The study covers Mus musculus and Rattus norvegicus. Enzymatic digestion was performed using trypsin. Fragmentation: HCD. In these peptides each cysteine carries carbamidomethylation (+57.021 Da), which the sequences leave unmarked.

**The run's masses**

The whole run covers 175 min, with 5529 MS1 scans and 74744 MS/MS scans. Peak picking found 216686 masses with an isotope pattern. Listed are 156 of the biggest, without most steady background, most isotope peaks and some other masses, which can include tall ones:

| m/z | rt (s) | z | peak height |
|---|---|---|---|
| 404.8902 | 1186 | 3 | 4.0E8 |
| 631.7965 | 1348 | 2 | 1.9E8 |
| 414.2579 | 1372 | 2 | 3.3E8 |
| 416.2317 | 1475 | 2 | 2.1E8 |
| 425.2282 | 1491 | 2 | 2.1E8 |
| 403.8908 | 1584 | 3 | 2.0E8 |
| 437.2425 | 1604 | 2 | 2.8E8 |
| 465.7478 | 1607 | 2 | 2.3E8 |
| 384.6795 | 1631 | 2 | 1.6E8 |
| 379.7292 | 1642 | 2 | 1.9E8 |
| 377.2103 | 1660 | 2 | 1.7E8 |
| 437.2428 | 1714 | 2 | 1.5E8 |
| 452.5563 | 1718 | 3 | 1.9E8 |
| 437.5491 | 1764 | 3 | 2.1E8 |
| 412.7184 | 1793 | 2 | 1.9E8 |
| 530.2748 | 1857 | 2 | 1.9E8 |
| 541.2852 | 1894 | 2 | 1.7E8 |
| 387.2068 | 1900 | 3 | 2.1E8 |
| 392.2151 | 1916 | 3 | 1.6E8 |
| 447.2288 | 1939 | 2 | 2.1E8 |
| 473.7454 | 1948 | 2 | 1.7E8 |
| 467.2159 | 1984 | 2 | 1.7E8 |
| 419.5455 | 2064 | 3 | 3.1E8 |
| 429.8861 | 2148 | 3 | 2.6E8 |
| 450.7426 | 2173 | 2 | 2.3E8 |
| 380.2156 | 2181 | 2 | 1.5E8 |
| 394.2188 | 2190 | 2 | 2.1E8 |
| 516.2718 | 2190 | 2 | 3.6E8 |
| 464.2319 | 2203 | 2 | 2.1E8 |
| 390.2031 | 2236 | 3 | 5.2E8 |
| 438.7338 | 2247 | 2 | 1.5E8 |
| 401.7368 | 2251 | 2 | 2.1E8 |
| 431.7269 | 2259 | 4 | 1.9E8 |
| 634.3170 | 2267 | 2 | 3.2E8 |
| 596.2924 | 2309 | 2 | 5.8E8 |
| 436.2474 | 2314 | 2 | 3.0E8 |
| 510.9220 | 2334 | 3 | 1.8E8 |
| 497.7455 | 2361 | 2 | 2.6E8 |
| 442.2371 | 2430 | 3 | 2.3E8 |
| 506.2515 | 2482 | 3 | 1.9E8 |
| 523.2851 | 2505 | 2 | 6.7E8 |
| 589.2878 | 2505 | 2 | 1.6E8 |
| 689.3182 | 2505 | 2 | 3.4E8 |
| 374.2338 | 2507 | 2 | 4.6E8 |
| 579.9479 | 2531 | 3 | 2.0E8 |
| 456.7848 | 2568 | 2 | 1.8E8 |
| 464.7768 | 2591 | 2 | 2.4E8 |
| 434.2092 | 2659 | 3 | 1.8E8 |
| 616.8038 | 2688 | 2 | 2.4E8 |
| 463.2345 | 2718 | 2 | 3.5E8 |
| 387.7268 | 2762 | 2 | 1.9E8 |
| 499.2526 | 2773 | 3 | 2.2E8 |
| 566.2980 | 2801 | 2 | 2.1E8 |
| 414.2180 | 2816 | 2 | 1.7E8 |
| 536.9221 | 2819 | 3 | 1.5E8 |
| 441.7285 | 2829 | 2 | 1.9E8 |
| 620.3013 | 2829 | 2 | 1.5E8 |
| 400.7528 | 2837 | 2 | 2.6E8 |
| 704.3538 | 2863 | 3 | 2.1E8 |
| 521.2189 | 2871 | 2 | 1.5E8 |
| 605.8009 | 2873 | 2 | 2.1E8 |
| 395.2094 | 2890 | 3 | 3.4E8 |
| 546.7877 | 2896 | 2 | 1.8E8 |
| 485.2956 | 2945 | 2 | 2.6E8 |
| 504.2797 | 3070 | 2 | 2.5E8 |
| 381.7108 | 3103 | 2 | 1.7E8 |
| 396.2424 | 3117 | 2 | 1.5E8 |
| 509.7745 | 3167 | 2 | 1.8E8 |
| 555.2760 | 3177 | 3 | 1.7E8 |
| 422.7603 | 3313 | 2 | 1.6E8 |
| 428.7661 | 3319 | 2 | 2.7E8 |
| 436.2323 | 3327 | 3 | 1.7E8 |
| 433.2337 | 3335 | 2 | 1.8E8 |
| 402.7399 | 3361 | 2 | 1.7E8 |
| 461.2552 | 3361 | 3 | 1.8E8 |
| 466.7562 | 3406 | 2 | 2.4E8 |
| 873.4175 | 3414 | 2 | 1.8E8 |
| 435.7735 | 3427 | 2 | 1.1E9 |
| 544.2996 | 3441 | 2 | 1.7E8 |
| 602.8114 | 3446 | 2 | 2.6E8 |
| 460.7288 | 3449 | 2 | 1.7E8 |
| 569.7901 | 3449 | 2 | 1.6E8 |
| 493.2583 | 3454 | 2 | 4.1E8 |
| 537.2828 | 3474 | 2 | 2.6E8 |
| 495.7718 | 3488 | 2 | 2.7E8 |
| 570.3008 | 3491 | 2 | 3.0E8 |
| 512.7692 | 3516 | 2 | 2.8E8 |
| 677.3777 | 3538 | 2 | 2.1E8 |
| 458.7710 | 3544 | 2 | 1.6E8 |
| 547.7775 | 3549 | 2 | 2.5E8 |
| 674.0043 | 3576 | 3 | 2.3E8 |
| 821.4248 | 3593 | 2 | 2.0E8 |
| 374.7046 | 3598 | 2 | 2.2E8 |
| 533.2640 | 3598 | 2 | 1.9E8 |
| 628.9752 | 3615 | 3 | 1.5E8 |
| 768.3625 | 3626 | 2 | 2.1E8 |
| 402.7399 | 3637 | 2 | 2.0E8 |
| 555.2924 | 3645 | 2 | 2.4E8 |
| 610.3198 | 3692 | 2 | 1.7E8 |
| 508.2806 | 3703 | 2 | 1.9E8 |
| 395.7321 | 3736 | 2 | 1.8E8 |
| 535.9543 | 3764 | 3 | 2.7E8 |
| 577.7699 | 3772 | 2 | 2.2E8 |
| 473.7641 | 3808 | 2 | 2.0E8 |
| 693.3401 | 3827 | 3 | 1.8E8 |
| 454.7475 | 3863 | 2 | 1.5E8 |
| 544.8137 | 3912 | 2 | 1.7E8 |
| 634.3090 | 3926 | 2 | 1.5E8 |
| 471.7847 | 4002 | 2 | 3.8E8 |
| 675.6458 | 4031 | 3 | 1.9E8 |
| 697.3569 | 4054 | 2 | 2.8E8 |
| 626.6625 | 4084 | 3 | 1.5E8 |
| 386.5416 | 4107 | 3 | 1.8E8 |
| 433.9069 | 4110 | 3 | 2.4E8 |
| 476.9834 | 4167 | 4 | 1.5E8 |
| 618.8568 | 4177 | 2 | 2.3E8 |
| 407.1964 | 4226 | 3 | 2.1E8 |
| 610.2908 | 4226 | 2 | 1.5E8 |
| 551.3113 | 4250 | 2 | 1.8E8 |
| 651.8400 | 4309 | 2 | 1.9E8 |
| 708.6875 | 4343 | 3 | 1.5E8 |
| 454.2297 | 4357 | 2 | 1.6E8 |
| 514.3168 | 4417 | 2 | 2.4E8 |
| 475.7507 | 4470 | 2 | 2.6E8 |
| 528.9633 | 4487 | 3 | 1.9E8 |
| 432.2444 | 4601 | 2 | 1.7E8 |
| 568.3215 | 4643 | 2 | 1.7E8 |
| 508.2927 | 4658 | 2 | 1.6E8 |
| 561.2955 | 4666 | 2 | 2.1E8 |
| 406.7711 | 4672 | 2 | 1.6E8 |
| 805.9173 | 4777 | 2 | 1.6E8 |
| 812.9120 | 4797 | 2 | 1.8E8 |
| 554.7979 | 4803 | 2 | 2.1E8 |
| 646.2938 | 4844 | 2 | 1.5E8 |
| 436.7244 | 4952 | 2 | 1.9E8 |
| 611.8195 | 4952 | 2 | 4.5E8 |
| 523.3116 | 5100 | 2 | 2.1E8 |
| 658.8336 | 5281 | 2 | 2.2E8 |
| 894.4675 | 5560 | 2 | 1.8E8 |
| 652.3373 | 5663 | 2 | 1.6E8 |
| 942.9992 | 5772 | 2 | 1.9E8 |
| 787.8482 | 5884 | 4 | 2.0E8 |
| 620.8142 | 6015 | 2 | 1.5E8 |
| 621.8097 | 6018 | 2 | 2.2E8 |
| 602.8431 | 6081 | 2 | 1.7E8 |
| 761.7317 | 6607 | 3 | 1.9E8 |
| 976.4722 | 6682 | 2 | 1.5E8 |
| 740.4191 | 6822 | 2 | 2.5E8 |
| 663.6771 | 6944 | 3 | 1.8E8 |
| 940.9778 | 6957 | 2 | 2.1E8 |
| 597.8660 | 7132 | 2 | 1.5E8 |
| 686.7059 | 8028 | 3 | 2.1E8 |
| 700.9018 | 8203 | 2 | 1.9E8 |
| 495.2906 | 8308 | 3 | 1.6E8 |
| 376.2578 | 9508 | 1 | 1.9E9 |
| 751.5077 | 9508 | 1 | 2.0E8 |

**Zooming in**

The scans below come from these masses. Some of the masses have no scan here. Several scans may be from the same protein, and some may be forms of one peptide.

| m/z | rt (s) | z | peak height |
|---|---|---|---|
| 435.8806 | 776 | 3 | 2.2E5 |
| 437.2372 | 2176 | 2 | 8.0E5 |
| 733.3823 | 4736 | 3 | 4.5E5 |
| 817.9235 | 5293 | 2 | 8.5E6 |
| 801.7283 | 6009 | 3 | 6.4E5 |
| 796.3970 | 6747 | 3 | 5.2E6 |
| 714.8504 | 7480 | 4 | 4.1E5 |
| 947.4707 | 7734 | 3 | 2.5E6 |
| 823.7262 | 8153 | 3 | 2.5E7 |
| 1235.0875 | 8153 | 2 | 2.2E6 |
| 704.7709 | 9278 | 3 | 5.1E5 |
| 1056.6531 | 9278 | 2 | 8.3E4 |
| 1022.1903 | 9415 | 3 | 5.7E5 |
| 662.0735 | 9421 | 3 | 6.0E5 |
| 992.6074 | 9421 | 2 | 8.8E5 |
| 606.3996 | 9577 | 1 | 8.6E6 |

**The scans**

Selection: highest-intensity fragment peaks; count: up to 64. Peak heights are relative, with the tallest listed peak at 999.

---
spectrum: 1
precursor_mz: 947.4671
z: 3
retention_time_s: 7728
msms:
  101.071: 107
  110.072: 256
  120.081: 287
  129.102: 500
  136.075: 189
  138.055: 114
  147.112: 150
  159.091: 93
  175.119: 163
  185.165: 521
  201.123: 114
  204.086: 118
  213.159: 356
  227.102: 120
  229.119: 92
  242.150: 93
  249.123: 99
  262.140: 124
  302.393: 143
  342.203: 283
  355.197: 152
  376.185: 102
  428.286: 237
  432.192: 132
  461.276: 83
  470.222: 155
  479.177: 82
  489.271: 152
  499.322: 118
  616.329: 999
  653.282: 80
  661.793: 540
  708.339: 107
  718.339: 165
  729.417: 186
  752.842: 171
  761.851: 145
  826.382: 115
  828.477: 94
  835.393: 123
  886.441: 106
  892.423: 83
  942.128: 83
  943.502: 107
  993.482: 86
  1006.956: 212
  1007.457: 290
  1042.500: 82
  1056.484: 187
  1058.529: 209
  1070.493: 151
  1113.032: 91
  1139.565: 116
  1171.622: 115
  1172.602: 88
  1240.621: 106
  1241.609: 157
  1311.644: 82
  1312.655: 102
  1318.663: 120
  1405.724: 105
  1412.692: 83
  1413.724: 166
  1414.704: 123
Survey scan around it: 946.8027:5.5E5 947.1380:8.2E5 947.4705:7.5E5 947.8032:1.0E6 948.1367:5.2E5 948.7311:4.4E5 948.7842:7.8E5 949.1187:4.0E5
Candidates:
#1 KGMDYLFSQHDLSFLDDVIPEKDK (99%)
Peaks accounted for: y_1 (147.11), y_2 (262.14), y_5 (616.33), y_6 (729.42), y_7 (828.48), y_8 (943.50), y_9 (1058.53), y_10 (1171.62), y_11 (1318.66), y_12 (1405.72), y_17++ (993.48), b_4 (432.19), b_6 (708.34), b_9 (1070.49), b_11++ (661.79), b_12++ (718.34), b_13++ (761.85), b_14++ (835.39), b_17++ (1006.96), b_18++ (1056.48), b_19++ (1113.03), y_1-H2O (129.10), b_11-NH3++ (653.28), b_13-H2O++ (752.84), b_14-H2O++ (826.38), a_9 (1042.50), internal-VI-CO (185.17), internal-LS (201.12), internal-VI (213.16), internal-PE (227.10), internal-DL (229.12), internal-PEK (355.20), internal-FLD (376.19), internal-LSFL (461.28), internal-PEKD (470.22), immonium Q (101.07), immonium H (110.07), immonium F (120.08), immonium Y (136.08), b_17++ M+1 (1007.46)

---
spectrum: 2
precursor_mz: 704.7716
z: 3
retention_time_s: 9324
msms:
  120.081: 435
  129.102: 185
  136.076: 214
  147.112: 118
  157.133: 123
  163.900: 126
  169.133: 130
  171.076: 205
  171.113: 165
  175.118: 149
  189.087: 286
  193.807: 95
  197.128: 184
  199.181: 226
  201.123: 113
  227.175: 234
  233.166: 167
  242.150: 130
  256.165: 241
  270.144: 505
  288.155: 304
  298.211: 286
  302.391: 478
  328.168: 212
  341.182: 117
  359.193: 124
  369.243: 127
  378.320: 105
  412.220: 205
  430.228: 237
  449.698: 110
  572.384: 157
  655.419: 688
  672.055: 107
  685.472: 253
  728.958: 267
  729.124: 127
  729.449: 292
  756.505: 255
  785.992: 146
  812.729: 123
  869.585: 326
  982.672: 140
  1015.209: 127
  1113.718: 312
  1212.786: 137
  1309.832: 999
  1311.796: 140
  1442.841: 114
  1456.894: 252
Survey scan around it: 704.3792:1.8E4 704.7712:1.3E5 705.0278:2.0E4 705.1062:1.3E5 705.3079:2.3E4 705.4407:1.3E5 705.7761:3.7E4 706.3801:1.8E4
Candidates:
#1 STVAAIIFPVMILALVAVRK (99%)
Peaks accounted for: y_1 (147.11), y_5 (572.38), y_6 (685.47), y_7 (756.51), y_8 (869.59), y_9 (982.67), y_10 (1113.72), y_11 (1212.79), y_12 (1309.83), y_12++ (655.42), y_13 (1456.89), y_13++ (728.96), b_2 (189.09), b_3 (288.16), b_4 (359.19), b_5 (430.23), y_1-H2O (129.10), b_2-H2O (171.08), b_3-H2O (270.14), b_4-H2O (341.18), b_5-H2O (412.22), internal-PV-CO (169.13), internal-VA (171.11), internal-PV (197.13), internal-II-CO (199.18), internal-TV (201.12), internal-II (227.18), internal-VAA (242.15), internal-AAI (256.17), internal-AII (298.21), internal-PVM (328.17), internal-AAII (369.24), immonium F (120.08), y_13++ M+1 (729.45)

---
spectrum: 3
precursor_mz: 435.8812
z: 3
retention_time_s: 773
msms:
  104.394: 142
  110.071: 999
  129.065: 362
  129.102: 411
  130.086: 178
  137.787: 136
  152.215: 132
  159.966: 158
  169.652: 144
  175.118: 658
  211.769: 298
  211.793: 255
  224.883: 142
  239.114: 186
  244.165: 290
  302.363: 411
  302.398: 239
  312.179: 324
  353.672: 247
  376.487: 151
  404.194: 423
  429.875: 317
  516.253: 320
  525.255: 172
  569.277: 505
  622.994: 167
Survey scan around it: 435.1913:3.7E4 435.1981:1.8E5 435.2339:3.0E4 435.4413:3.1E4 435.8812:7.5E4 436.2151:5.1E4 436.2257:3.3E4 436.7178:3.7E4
Candidates:
#1 QQELTHQEHR (95%)
Peaks accounted for: y_1 (175.12), y_2 (312.18), y_4 (569.28), y_5++ (353.67), y_6++ (404.19), y_8++ (525.26), y_8-H2O++ (516.25), b_2-H2O (239.11), p-H2O+++ (429.88), immonium H (110.07)

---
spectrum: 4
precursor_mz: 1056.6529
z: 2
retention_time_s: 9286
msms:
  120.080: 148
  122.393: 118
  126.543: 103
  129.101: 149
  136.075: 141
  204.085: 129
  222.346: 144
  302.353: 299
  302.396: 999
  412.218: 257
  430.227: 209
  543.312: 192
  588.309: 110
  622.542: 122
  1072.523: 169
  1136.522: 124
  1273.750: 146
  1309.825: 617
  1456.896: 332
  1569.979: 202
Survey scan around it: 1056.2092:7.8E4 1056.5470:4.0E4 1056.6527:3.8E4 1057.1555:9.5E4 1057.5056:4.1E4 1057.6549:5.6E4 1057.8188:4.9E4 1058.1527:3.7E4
Same neutral mass as scan 2, at another charge. Recurring here: scan 2's b_5, y_12 and y_13.
Candidates:
#1 STVAAIIFPVMILALVAVRK (60%)
Peaks accounted for: y_12 (1309.83), y_13 (1456.90), y_14 (1569.98), b_5 (430.23), b_6 (543.31), y_1-H2O (129.10), b_5-H2O (412.22), immonium F (120.08)

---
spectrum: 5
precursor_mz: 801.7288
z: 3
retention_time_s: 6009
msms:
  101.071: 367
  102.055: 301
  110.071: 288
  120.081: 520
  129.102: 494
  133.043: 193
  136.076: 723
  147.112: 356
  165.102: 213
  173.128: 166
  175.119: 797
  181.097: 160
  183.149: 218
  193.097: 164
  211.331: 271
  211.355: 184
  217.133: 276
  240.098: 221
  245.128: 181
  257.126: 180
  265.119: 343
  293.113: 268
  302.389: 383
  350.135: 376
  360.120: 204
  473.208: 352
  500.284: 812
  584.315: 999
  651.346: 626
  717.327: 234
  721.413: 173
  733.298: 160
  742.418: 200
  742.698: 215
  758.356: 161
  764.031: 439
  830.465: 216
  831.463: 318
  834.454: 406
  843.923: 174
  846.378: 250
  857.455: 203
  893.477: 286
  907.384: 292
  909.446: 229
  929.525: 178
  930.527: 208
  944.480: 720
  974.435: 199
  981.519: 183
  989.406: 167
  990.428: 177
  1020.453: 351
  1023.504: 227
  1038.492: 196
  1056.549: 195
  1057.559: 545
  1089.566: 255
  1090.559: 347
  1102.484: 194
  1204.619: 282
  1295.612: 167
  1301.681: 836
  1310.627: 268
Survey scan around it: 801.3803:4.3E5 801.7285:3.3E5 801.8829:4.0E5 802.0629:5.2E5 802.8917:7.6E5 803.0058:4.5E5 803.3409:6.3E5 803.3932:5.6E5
Candidates:
#1 IPM[+15.9949]DIMEQQPFLSDNKPLDR (99%)
Peaks accounted for: y_1 (175.12), y_4 (500.28), y_6 (742.42), y_7 (857.46), y_8 (944.48), y_9 (1057.56), y_10 (1204.62), y_11 (1301.68), y_11++ (651.35), y_14++ (843.92), y_15++ (909.45), y_17++ (1023.50), y_19+++ (764.03), b_4 (473.21), b_6 (717.33), b_7 (846.38), b_8 (974.44), b_9 (1102.48), b_9-CH4SO (1038.49), a_2 (183.15), internal-PM[+15.9949]D (360.12), internal-PM[+15.9949]DIME (733.30), immonium Q (101.07), immonium E (102.06), immonium F (120.08)

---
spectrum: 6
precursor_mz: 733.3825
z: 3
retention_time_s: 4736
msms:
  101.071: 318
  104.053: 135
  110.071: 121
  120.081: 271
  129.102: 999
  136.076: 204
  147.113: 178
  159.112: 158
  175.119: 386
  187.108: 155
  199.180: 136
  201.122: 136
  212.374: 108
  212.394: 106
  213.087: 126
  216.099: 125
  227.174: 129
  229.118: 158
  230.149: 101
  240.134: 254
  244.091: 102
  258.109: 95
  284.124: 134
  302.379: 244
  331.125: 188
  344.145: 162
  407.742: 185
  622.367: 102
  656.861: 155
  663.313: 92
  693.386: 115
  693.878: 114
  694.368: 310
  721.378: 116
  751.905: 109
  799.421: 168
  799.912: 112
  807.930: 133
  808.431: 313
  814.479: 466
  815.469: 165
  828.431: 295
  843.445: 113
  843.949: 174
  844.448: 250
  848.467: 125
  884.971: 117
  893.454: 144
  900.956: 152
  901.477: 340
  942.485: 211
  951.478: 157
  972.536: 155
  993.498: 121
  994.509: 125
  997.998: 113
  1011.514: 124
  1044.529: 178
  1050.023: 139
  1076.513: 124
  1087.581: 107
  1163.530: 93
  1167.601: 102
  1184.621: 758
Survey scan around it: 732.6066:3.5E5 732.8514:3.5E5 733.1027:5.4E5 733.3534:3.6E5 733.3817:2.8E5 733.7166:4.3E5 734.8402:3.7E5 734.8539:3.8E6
Candidates:
#1 VSQDLDVEKPDASPTSLQLR (99%)
Peaks accounted for: y_1 (175.12), y_7 (814.48), y_7++ (407.74), y_8 (901.48), y_9 (972.54), y_10 (1087.58), y_11 (1184.62), y_12++ (656.86), y_13++ (721.38), y_15++ (828.43), y_16++ (884.97), y_17++ (942.49), y_19++ (1050.02), b_2 (187.11), y_11-NH3 (1167.60), y_18-NH3++ (998.00), a_2 (159.11), internal-PDA (284.12), internal-SQD (331.13), internal-DLD (344.15), immonium Q (101.07), y_7 M+1 (815.47)

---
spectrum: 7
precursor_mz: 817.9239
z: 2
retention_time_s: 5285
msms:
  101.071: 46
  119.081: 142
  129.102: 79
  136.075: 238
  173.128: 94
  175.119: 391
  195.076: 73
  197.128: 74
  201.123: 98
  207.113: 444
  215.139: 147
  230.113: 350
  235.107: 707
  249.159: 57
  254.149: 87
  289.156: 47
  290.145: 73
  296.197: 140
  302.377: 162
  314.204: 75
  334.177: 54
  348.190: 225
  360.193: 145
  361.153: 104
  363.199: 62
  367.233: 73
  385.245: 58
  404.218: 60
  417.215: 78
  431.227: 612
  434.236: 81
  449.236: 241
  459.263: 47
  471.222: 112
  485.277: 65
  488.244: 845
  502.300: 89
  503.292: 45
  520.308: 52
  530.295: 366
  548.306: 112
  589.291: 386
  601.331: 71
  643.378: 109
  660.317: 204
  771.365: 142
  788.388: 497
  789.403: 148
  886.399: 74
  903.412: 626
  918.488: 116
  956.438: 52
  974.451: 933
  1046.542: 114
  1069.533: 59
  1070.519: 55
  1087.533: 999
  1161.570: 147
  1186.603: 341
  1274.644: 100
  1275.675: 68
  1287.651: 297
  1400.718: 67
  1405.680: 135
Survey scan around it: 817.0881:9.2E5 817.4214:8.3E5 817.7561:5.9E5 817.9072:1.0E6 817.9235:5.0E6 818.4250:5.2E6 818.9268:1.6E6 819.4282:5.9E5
Candidates: not identified

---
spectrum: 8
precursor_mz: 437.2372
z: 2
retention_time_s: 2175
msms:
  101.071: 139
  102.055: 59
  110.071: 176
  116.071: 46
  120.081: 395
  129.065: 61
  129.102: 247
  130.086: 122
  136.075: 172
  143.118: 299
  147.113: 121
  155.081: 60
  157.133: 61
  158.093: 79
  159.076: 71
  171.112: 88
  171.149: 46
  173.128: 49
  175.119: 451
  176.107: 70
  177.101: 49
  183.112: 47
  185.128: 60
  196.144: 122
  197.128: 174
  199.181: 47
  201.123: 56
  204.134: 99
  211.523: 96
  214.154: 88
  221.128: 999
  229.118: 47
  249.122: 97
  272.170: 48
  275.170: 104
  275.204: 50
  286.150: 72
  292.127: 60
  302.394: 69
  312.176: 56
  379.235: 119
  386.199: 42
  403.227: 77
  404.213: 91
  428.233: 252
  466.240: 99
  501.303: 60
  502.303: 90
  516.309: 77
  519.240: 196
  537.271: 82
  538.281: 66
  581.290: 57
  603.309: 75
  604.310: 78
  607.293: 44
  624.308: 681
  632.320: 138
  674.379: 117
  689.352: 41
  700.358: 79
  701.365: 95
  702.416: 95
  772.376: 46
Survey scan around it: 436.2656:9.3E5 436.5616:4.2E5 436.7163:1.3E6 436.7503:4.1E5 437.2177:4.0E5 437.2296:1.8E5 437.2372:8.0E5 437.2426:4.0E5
Candidates:
#1 QILDEAGK (98%)
Peaks accounted for: y_1 (147.11), y_2 (204.13), y_3 (275.17), y_4 (404.21), y_5 (519.24), y_6 (632.32), y_1-H2O (129.10), y_1-NH3 (130.09), y_4-H2O (386.20), b_5-H2O (581.29), a_1 (101.07), a_2 (214.15), p-H2O++ (428.23), immonium E (102.06)

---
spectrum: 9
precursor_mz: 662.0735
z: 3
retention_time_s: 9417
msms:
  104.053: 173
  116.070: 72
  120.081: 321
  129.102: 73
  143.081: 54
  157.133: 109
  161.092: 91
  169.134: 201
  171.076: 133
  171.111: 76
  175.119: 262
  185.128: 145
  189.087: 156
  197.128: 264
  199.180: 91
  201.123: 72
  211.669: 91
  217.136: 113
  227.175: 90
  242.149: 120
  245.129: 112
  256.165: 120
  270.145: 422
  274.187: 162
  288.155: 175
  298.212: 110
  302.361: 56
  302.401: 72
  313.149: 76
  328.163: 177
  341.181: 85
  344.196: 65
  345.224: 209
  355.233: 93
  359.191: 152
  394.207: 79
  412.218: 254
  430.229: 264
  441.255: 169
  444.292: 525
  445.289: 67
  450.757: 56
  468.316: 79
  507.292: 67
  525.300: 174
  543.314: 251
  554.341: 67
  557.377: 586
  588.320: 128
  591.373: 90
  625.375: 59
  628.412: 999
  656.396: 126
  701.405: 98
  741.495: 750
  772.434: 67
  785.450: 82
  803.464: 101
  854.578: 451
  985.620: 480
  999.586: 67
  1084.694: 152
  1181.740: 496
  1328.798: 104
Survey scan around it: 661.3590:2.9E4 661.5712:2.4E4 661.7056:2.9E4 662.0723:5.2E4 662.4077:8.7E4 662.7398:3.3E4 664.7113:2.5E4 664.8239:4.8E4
Compared with scan 2, the neutral mass is about 128.09 Da lighter. The peaks in common include that scan's b_2, b_3, b_4 and b_5. Shifted by that mass: that scan's y_5 to 444.29 (y_4 here), y_6 to 557.38 (y_5 here), y_7 to 628.41 (y_6 here), y_8 to 741.50 (y_7 here), y_9 to 854.58 (y_8 here).
Candidates:
#1 STVAAIIFPVMILALVAVR (99%)
Peaks accounted for: y_1 (175.12), y_2 (274.19), y_3 (345.22), y_4 (444.29), y_5 (557.38), y_6 (628.41), y_7 (741.50), y_8 (854.58), y_9 (985.62), y_10 (1084.69), y_11 (1181.74), y_11++ (591.37), y_12 (1328.80), b_2 (189.09), b_3 (288.16), b_4 (359.19), b_5 (430.23), b_6 (543.31), b_7 (656.40), b_8 (803.46), b_10 (999.59), b_2-H2O (171.08), b_3-H2O (270.15), b_4-H2O (341.18), b_5-H2O (412.22), b_6-H2O (525.30), b_8-H2O (785.45), a_2 (161.09), internal-AA (143.08), internal-AI-CO (157.13), internal-PV-CO (169.13), internal-VA (171.11), internal-AI (185.13), internal-PV (197.13), internal-II-CO (199.18), internal-TV (201.12), internal-FP-CO (217.14), internal-II (227.18), internal-VAA (242.15), internal-FP (245.13), internal-AAI (256.17), internal-AII (298.21), internal-PVM (328.16), internal-FPV (344.20), internal-VAAI (355.23), internal-PVMI (441.26), internal-PVMIL (554.34), internal-PVMILA (625.38), immonium M (104.05), immonium F (120.08), y_4 M+1 (445.29)

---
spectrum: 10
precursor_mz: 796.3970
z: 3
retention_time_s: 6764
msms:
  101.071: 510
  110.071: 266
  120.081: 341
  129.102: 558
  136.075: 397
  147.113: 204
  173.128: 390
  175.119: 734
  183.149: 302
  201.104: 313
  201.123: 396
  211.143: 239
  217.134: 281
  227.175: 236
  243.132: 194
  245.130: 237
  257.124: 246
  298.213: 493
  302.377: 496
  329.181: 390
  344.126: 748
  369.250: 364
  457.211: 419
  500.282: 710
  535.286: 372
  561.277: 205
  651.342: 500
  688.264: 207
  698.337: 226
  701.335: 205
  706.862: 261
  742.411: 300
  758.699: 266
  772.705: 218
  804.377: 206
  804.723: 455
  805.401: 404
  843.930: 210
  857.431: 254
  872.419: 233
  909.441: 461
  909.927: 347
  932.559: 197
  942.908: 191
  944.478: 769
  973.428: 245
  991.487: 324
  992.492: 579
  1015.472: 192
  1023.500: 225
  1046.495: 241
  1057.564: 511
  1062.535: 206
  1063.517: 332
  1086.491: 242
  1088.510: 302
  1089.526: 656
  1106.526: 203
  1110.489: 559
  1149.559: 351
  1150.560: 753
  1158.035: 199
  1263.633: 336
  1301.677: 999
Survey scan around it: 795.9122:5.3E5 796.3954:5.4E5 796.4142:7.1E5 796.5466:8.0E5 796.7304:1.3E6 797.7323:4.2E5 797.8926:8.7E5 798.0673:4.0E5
Against scan 5, this peptide measures about 16.00 Da lighter. Shared peaks include that scan's y_6, y_8, y_9, y_11, y_11++, y_14++, y_15++ and y_17++. Shifted by that mass, divided by the ion's charge: scan 5's b_4 to 457.21, b_6 to 701.34, b_9 to 1086.49, y_19+++ to 758.70.
Candidates:
#1 IPMDIMEQQPFLSDNKPLDR (99%)
Peaks accounted for: y_1 (175.12), y_4 (500.28), y_6 (742.41), y_7 (857.43), y_8 (944.48), y_9 (1057.56), y_11 (1301.68), y_11++ (651.34), y_14++ (843.93), y_15++ (909.44), y_17++ (1023.50), y_19+++ (758.70), b_2 (211.14), b_4 (457.21), b_6 (701.34), b_9 (1086.49), y_12-NH3++ (706.86), a_2 (183.15), internal-PMD (344.13), immonium Q (101.07), immonium F (120.08)
Likely also present: SLQLSAWESSIVDR, charge 2, m/z 795.91; its peaks: b_2 (201.12), b_3 (329.18), y_7 (805.40), y_8 (991.49), b_10 (1089.53), y_10 (1149.56)

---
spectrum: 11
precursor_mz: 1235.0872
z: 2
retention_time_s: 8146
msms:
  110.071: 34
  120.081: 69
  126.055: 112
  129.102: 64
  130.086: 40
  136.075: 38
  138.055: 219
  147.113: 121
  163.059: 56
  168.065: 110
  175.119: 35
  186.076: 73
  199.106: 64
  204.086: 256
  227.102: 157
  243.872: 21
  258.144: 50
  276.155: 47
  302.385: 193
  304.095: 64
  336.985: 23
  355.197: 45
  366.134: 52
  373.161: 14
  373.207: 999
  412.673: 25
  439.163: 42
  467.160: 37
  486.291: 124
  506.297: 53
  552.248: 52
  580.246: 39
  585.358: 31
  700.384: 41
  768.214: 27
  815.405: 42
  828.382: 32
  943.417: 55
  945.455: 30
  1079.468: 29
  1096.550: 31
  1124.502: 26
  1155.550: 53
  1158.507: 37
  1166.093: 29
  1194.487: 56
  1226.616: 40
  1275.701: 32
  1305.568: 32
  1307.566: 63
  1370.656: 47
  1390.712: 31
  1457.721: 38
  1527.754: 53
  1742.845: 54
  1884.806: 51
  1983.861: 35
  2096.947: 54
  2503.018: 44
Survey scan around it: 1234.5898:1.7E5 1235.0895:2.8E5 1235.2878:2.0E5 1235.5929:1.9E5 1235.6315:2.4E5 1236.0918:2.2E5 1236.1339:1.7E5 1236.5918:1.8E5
Candidates:
#1 GMDYLFSQHDLSFLDDVIPEK (99%)
Peaks accounted for: y_1 (147.11), y_2 (276.16), y_3 (373.21), y_4 (486.29), y_5 (585.36), y_6 (700.38), y_7 (815.41), y_11 (1275.70), y_12 (1390.71), y_13 (1527.75), y_15 (1742.85), y_16++ (945.46), b_3 (304.10), b_4 (467.16), b_5 (580.25), b_9 (1079.47), b_10 (1194.49), b_11 (1307.57), b_16 (1884.81), b_17 (1983.86), b_18 (2096.95), y_1-H2O (129.10), y_1-NH3 (130.09), y_2-H2O (258.14), y_3-H2O (355.20), a_4 (439.16), a_5 (552.25), internal-PE-CO (199.11), internal-PE (227.10), immonium H (110.07), immonium F (120.08), immonium Y (136.08)

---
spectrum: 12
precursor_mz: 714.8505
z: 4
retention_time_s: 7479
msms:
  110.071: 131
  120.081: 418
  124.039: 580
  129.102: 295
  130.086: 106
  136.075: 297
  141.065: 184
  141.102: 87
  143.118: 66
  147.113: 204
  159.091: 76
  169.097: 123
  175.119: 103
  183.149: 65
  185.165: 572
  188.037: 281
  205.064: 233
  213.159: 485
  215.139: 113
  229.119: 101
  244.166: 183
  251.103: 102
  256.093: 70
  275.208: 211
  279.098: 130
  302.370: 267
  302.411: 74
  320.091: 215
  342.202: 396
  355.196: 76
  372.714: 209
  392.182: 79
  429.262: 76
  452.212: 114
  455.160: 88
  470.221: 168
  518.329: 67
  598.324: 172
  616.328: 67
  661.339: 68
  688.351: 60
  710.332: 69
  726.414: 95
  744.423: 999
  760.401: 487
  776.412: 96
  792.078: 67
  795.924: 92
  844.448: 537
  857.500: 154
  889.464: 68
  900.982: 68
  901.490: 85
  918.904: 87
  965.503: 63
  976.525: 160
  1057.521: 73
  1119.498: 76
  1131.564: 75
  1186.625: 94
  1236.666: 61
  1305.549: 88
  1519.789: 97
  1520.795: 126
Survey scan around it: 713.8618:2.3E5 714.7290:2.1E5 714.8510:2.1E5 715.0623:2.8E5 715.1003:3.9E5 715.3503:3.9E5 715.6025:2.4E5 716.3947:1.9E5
Candidates:
#1 GM[+15.9949]DYLFSQHDLSFLDDVIPEKDKK (90%)
Peaks accounted for: y_1 (147.11), y_2 (275.21), y_4 (518.33), y_6 (744.42), y_6++ (372.71), y_7 (857.50), y_7++ (429.26), y_10 (1186.63), y_18++ (1057.52), y_20+++ (792.08), b_2 (205.06), b_3 (320.09), y_1-H2O (129.10), y_1-NH3 (130.09), y_6-H2O (726.41), b_2-CH4SO (141.07), b_3-CH4SO (256.09), b_11-H2O (1305.55), p-H2O++++ (710.33), internal-PEK (355.20), internal-DYL (392.18), internal-PEKD (470.22), internal-PEKDK (598.32), immonium H (110.07), immonium F (120.08), immonium Y (136.08)

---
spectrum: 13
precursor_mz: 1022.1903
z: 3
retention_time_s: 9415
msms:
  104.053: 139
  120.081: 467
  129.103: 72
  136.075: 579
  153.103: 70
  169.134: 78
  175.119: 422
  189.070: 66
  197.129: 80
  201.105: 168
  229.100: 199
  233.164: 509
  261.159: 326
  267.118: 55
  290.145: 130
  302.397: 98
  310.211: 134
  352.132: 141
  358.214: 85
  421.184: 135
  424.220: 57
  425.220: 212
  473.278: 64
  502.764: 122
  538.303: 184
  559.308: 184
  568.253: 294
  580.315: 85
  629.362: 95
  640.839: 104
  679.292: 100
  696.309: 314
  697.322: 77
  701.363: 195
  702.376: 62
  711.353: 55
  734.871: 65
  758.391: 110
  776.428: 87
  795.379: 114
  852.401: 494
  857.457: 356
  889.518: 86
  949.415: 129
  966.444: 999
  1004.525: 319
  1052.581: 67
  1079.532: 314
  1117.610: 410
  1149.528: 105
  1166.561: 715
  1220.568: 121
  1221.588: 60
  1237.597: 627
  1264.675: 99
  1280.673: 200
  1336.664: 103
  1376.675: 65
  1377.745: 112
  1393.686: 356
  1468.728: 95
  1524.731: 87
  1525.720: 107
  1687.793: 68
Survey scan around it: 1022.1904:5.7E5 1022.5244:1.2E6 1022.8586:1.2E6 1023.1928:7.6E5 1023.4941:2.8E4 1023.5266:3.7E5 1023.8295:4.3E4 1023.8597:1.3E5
Candidates:
#1 FIPMPVLYGVFLYMGVASLNGVQFMDR (99%)
Peaks accounted for: y_1 (175.12), y_2 (290.15), y_3 (421.18), y_4 (568.25), y_5 (696.31), y_6 (795.38), y_7 (852.40), y_8 (966.44), y_9 (1079.53), y_10 (1166.56), y_11 (1237.60), y_12 (1336.66), y_13 (1393.69), y_14 (1524.73), y_15 (1687.79), b_2 (261.16), b_3 (358.21), b_10 (1117.61), b_11 (1264.68), y_5-NH3 (679.29), y_8-NH3 (949.42), y_10-NH3 (1149.53), y_11-NH3 (1220.57), a_2 (233.16), internal-PV-CO (169.13), internal-MG (189.07), internal-PV (197.13), internal-PM-CO (201.11), internal-PM (229.10), internal-PVL (310.21), internal-YMG (352.13), internal-FLY (424.22), internal-PMPV (425.22), internal-PVLY (473.28), internal-PMPVL (538.30), internal-PVLYGV (629.36), internal-PMPVLY (701.36), immonium M (104.05), immonium F (120.08), immonium Y (136.08), y_5 M+1 (697.32), internal-PMPVLY M+1 (702.38), y_11-NH3 M+1 (1221.59), y_14 M+1 (1525.72)

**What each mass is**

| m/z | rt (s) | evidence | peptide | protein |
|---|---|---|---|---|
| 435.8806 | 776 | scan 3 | QQELTHQEHR | Vcl |
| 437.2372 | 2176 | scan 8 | QILDEAGK | Vcl |
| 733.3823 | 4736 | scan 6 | VSQDLDVEKPDASPTSLQLR | Sash1 |
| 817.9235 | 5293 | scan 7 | unlabelled | - |
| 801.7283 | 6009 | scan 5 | IPM[+15.9949]DIMEQQPFLSDNKPLDR | Slc4a4 |
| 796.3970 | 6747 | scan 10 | IPMDIMEQQPFLSDNKPLDR | Slc4a4 |
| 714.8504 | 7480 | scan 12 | GM[+15.9949]DYLFSQHDLSFLDDVIPEKDKK | Slc4a4 |
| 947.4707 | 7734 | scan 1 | KGMDYLFSQHDLSFLDDVIPEKDK | Slc4a4 |
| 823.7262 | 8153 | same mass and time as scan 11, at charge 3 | GMDYLFSQHDLSFLDDVIPEK | Slc4a4 |
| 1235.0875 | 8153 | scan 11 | GMDYLFSQHDLSFLDDVIPEK | Slc4a4 |
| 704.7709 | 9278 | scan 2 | STVAAIIFPVMILALVAVRK | Slc4a4 |
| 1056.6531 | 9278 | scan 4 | STVAAIIFPVMILALVAVRK (uncertain) | Slc4a4, if the peptide is right |
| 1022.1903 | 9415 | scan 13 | FIPMPVLYGVFLYMGVASLNGVQFMDR | Slc4a4 |
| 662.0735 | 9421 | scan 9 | STVAAIIFPVMILALVAVR | Slc4a4 |
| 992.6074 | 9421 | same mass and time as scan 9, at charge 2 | STVAAIIFPVMILALVAVR | Slc4a4 |
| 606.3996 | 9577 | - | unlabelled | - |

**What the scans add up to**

- Scans 1, 2, 5, 9, 10, 11, 12 and 13: 7 peptides of Electrogenic sodium bicarbonate cotransporter 1 (Slc4a4, O88343). These scans cover residues 899-925, 969-1012 and 1047-1066 of its 1079 residues. Scan 4 may belong here too.
- Scans 3 and 8: 2 peptides of Vinculin (Vcl, Q64727). These scans cover residues 179-188 and 301-308 of its 1066 residues.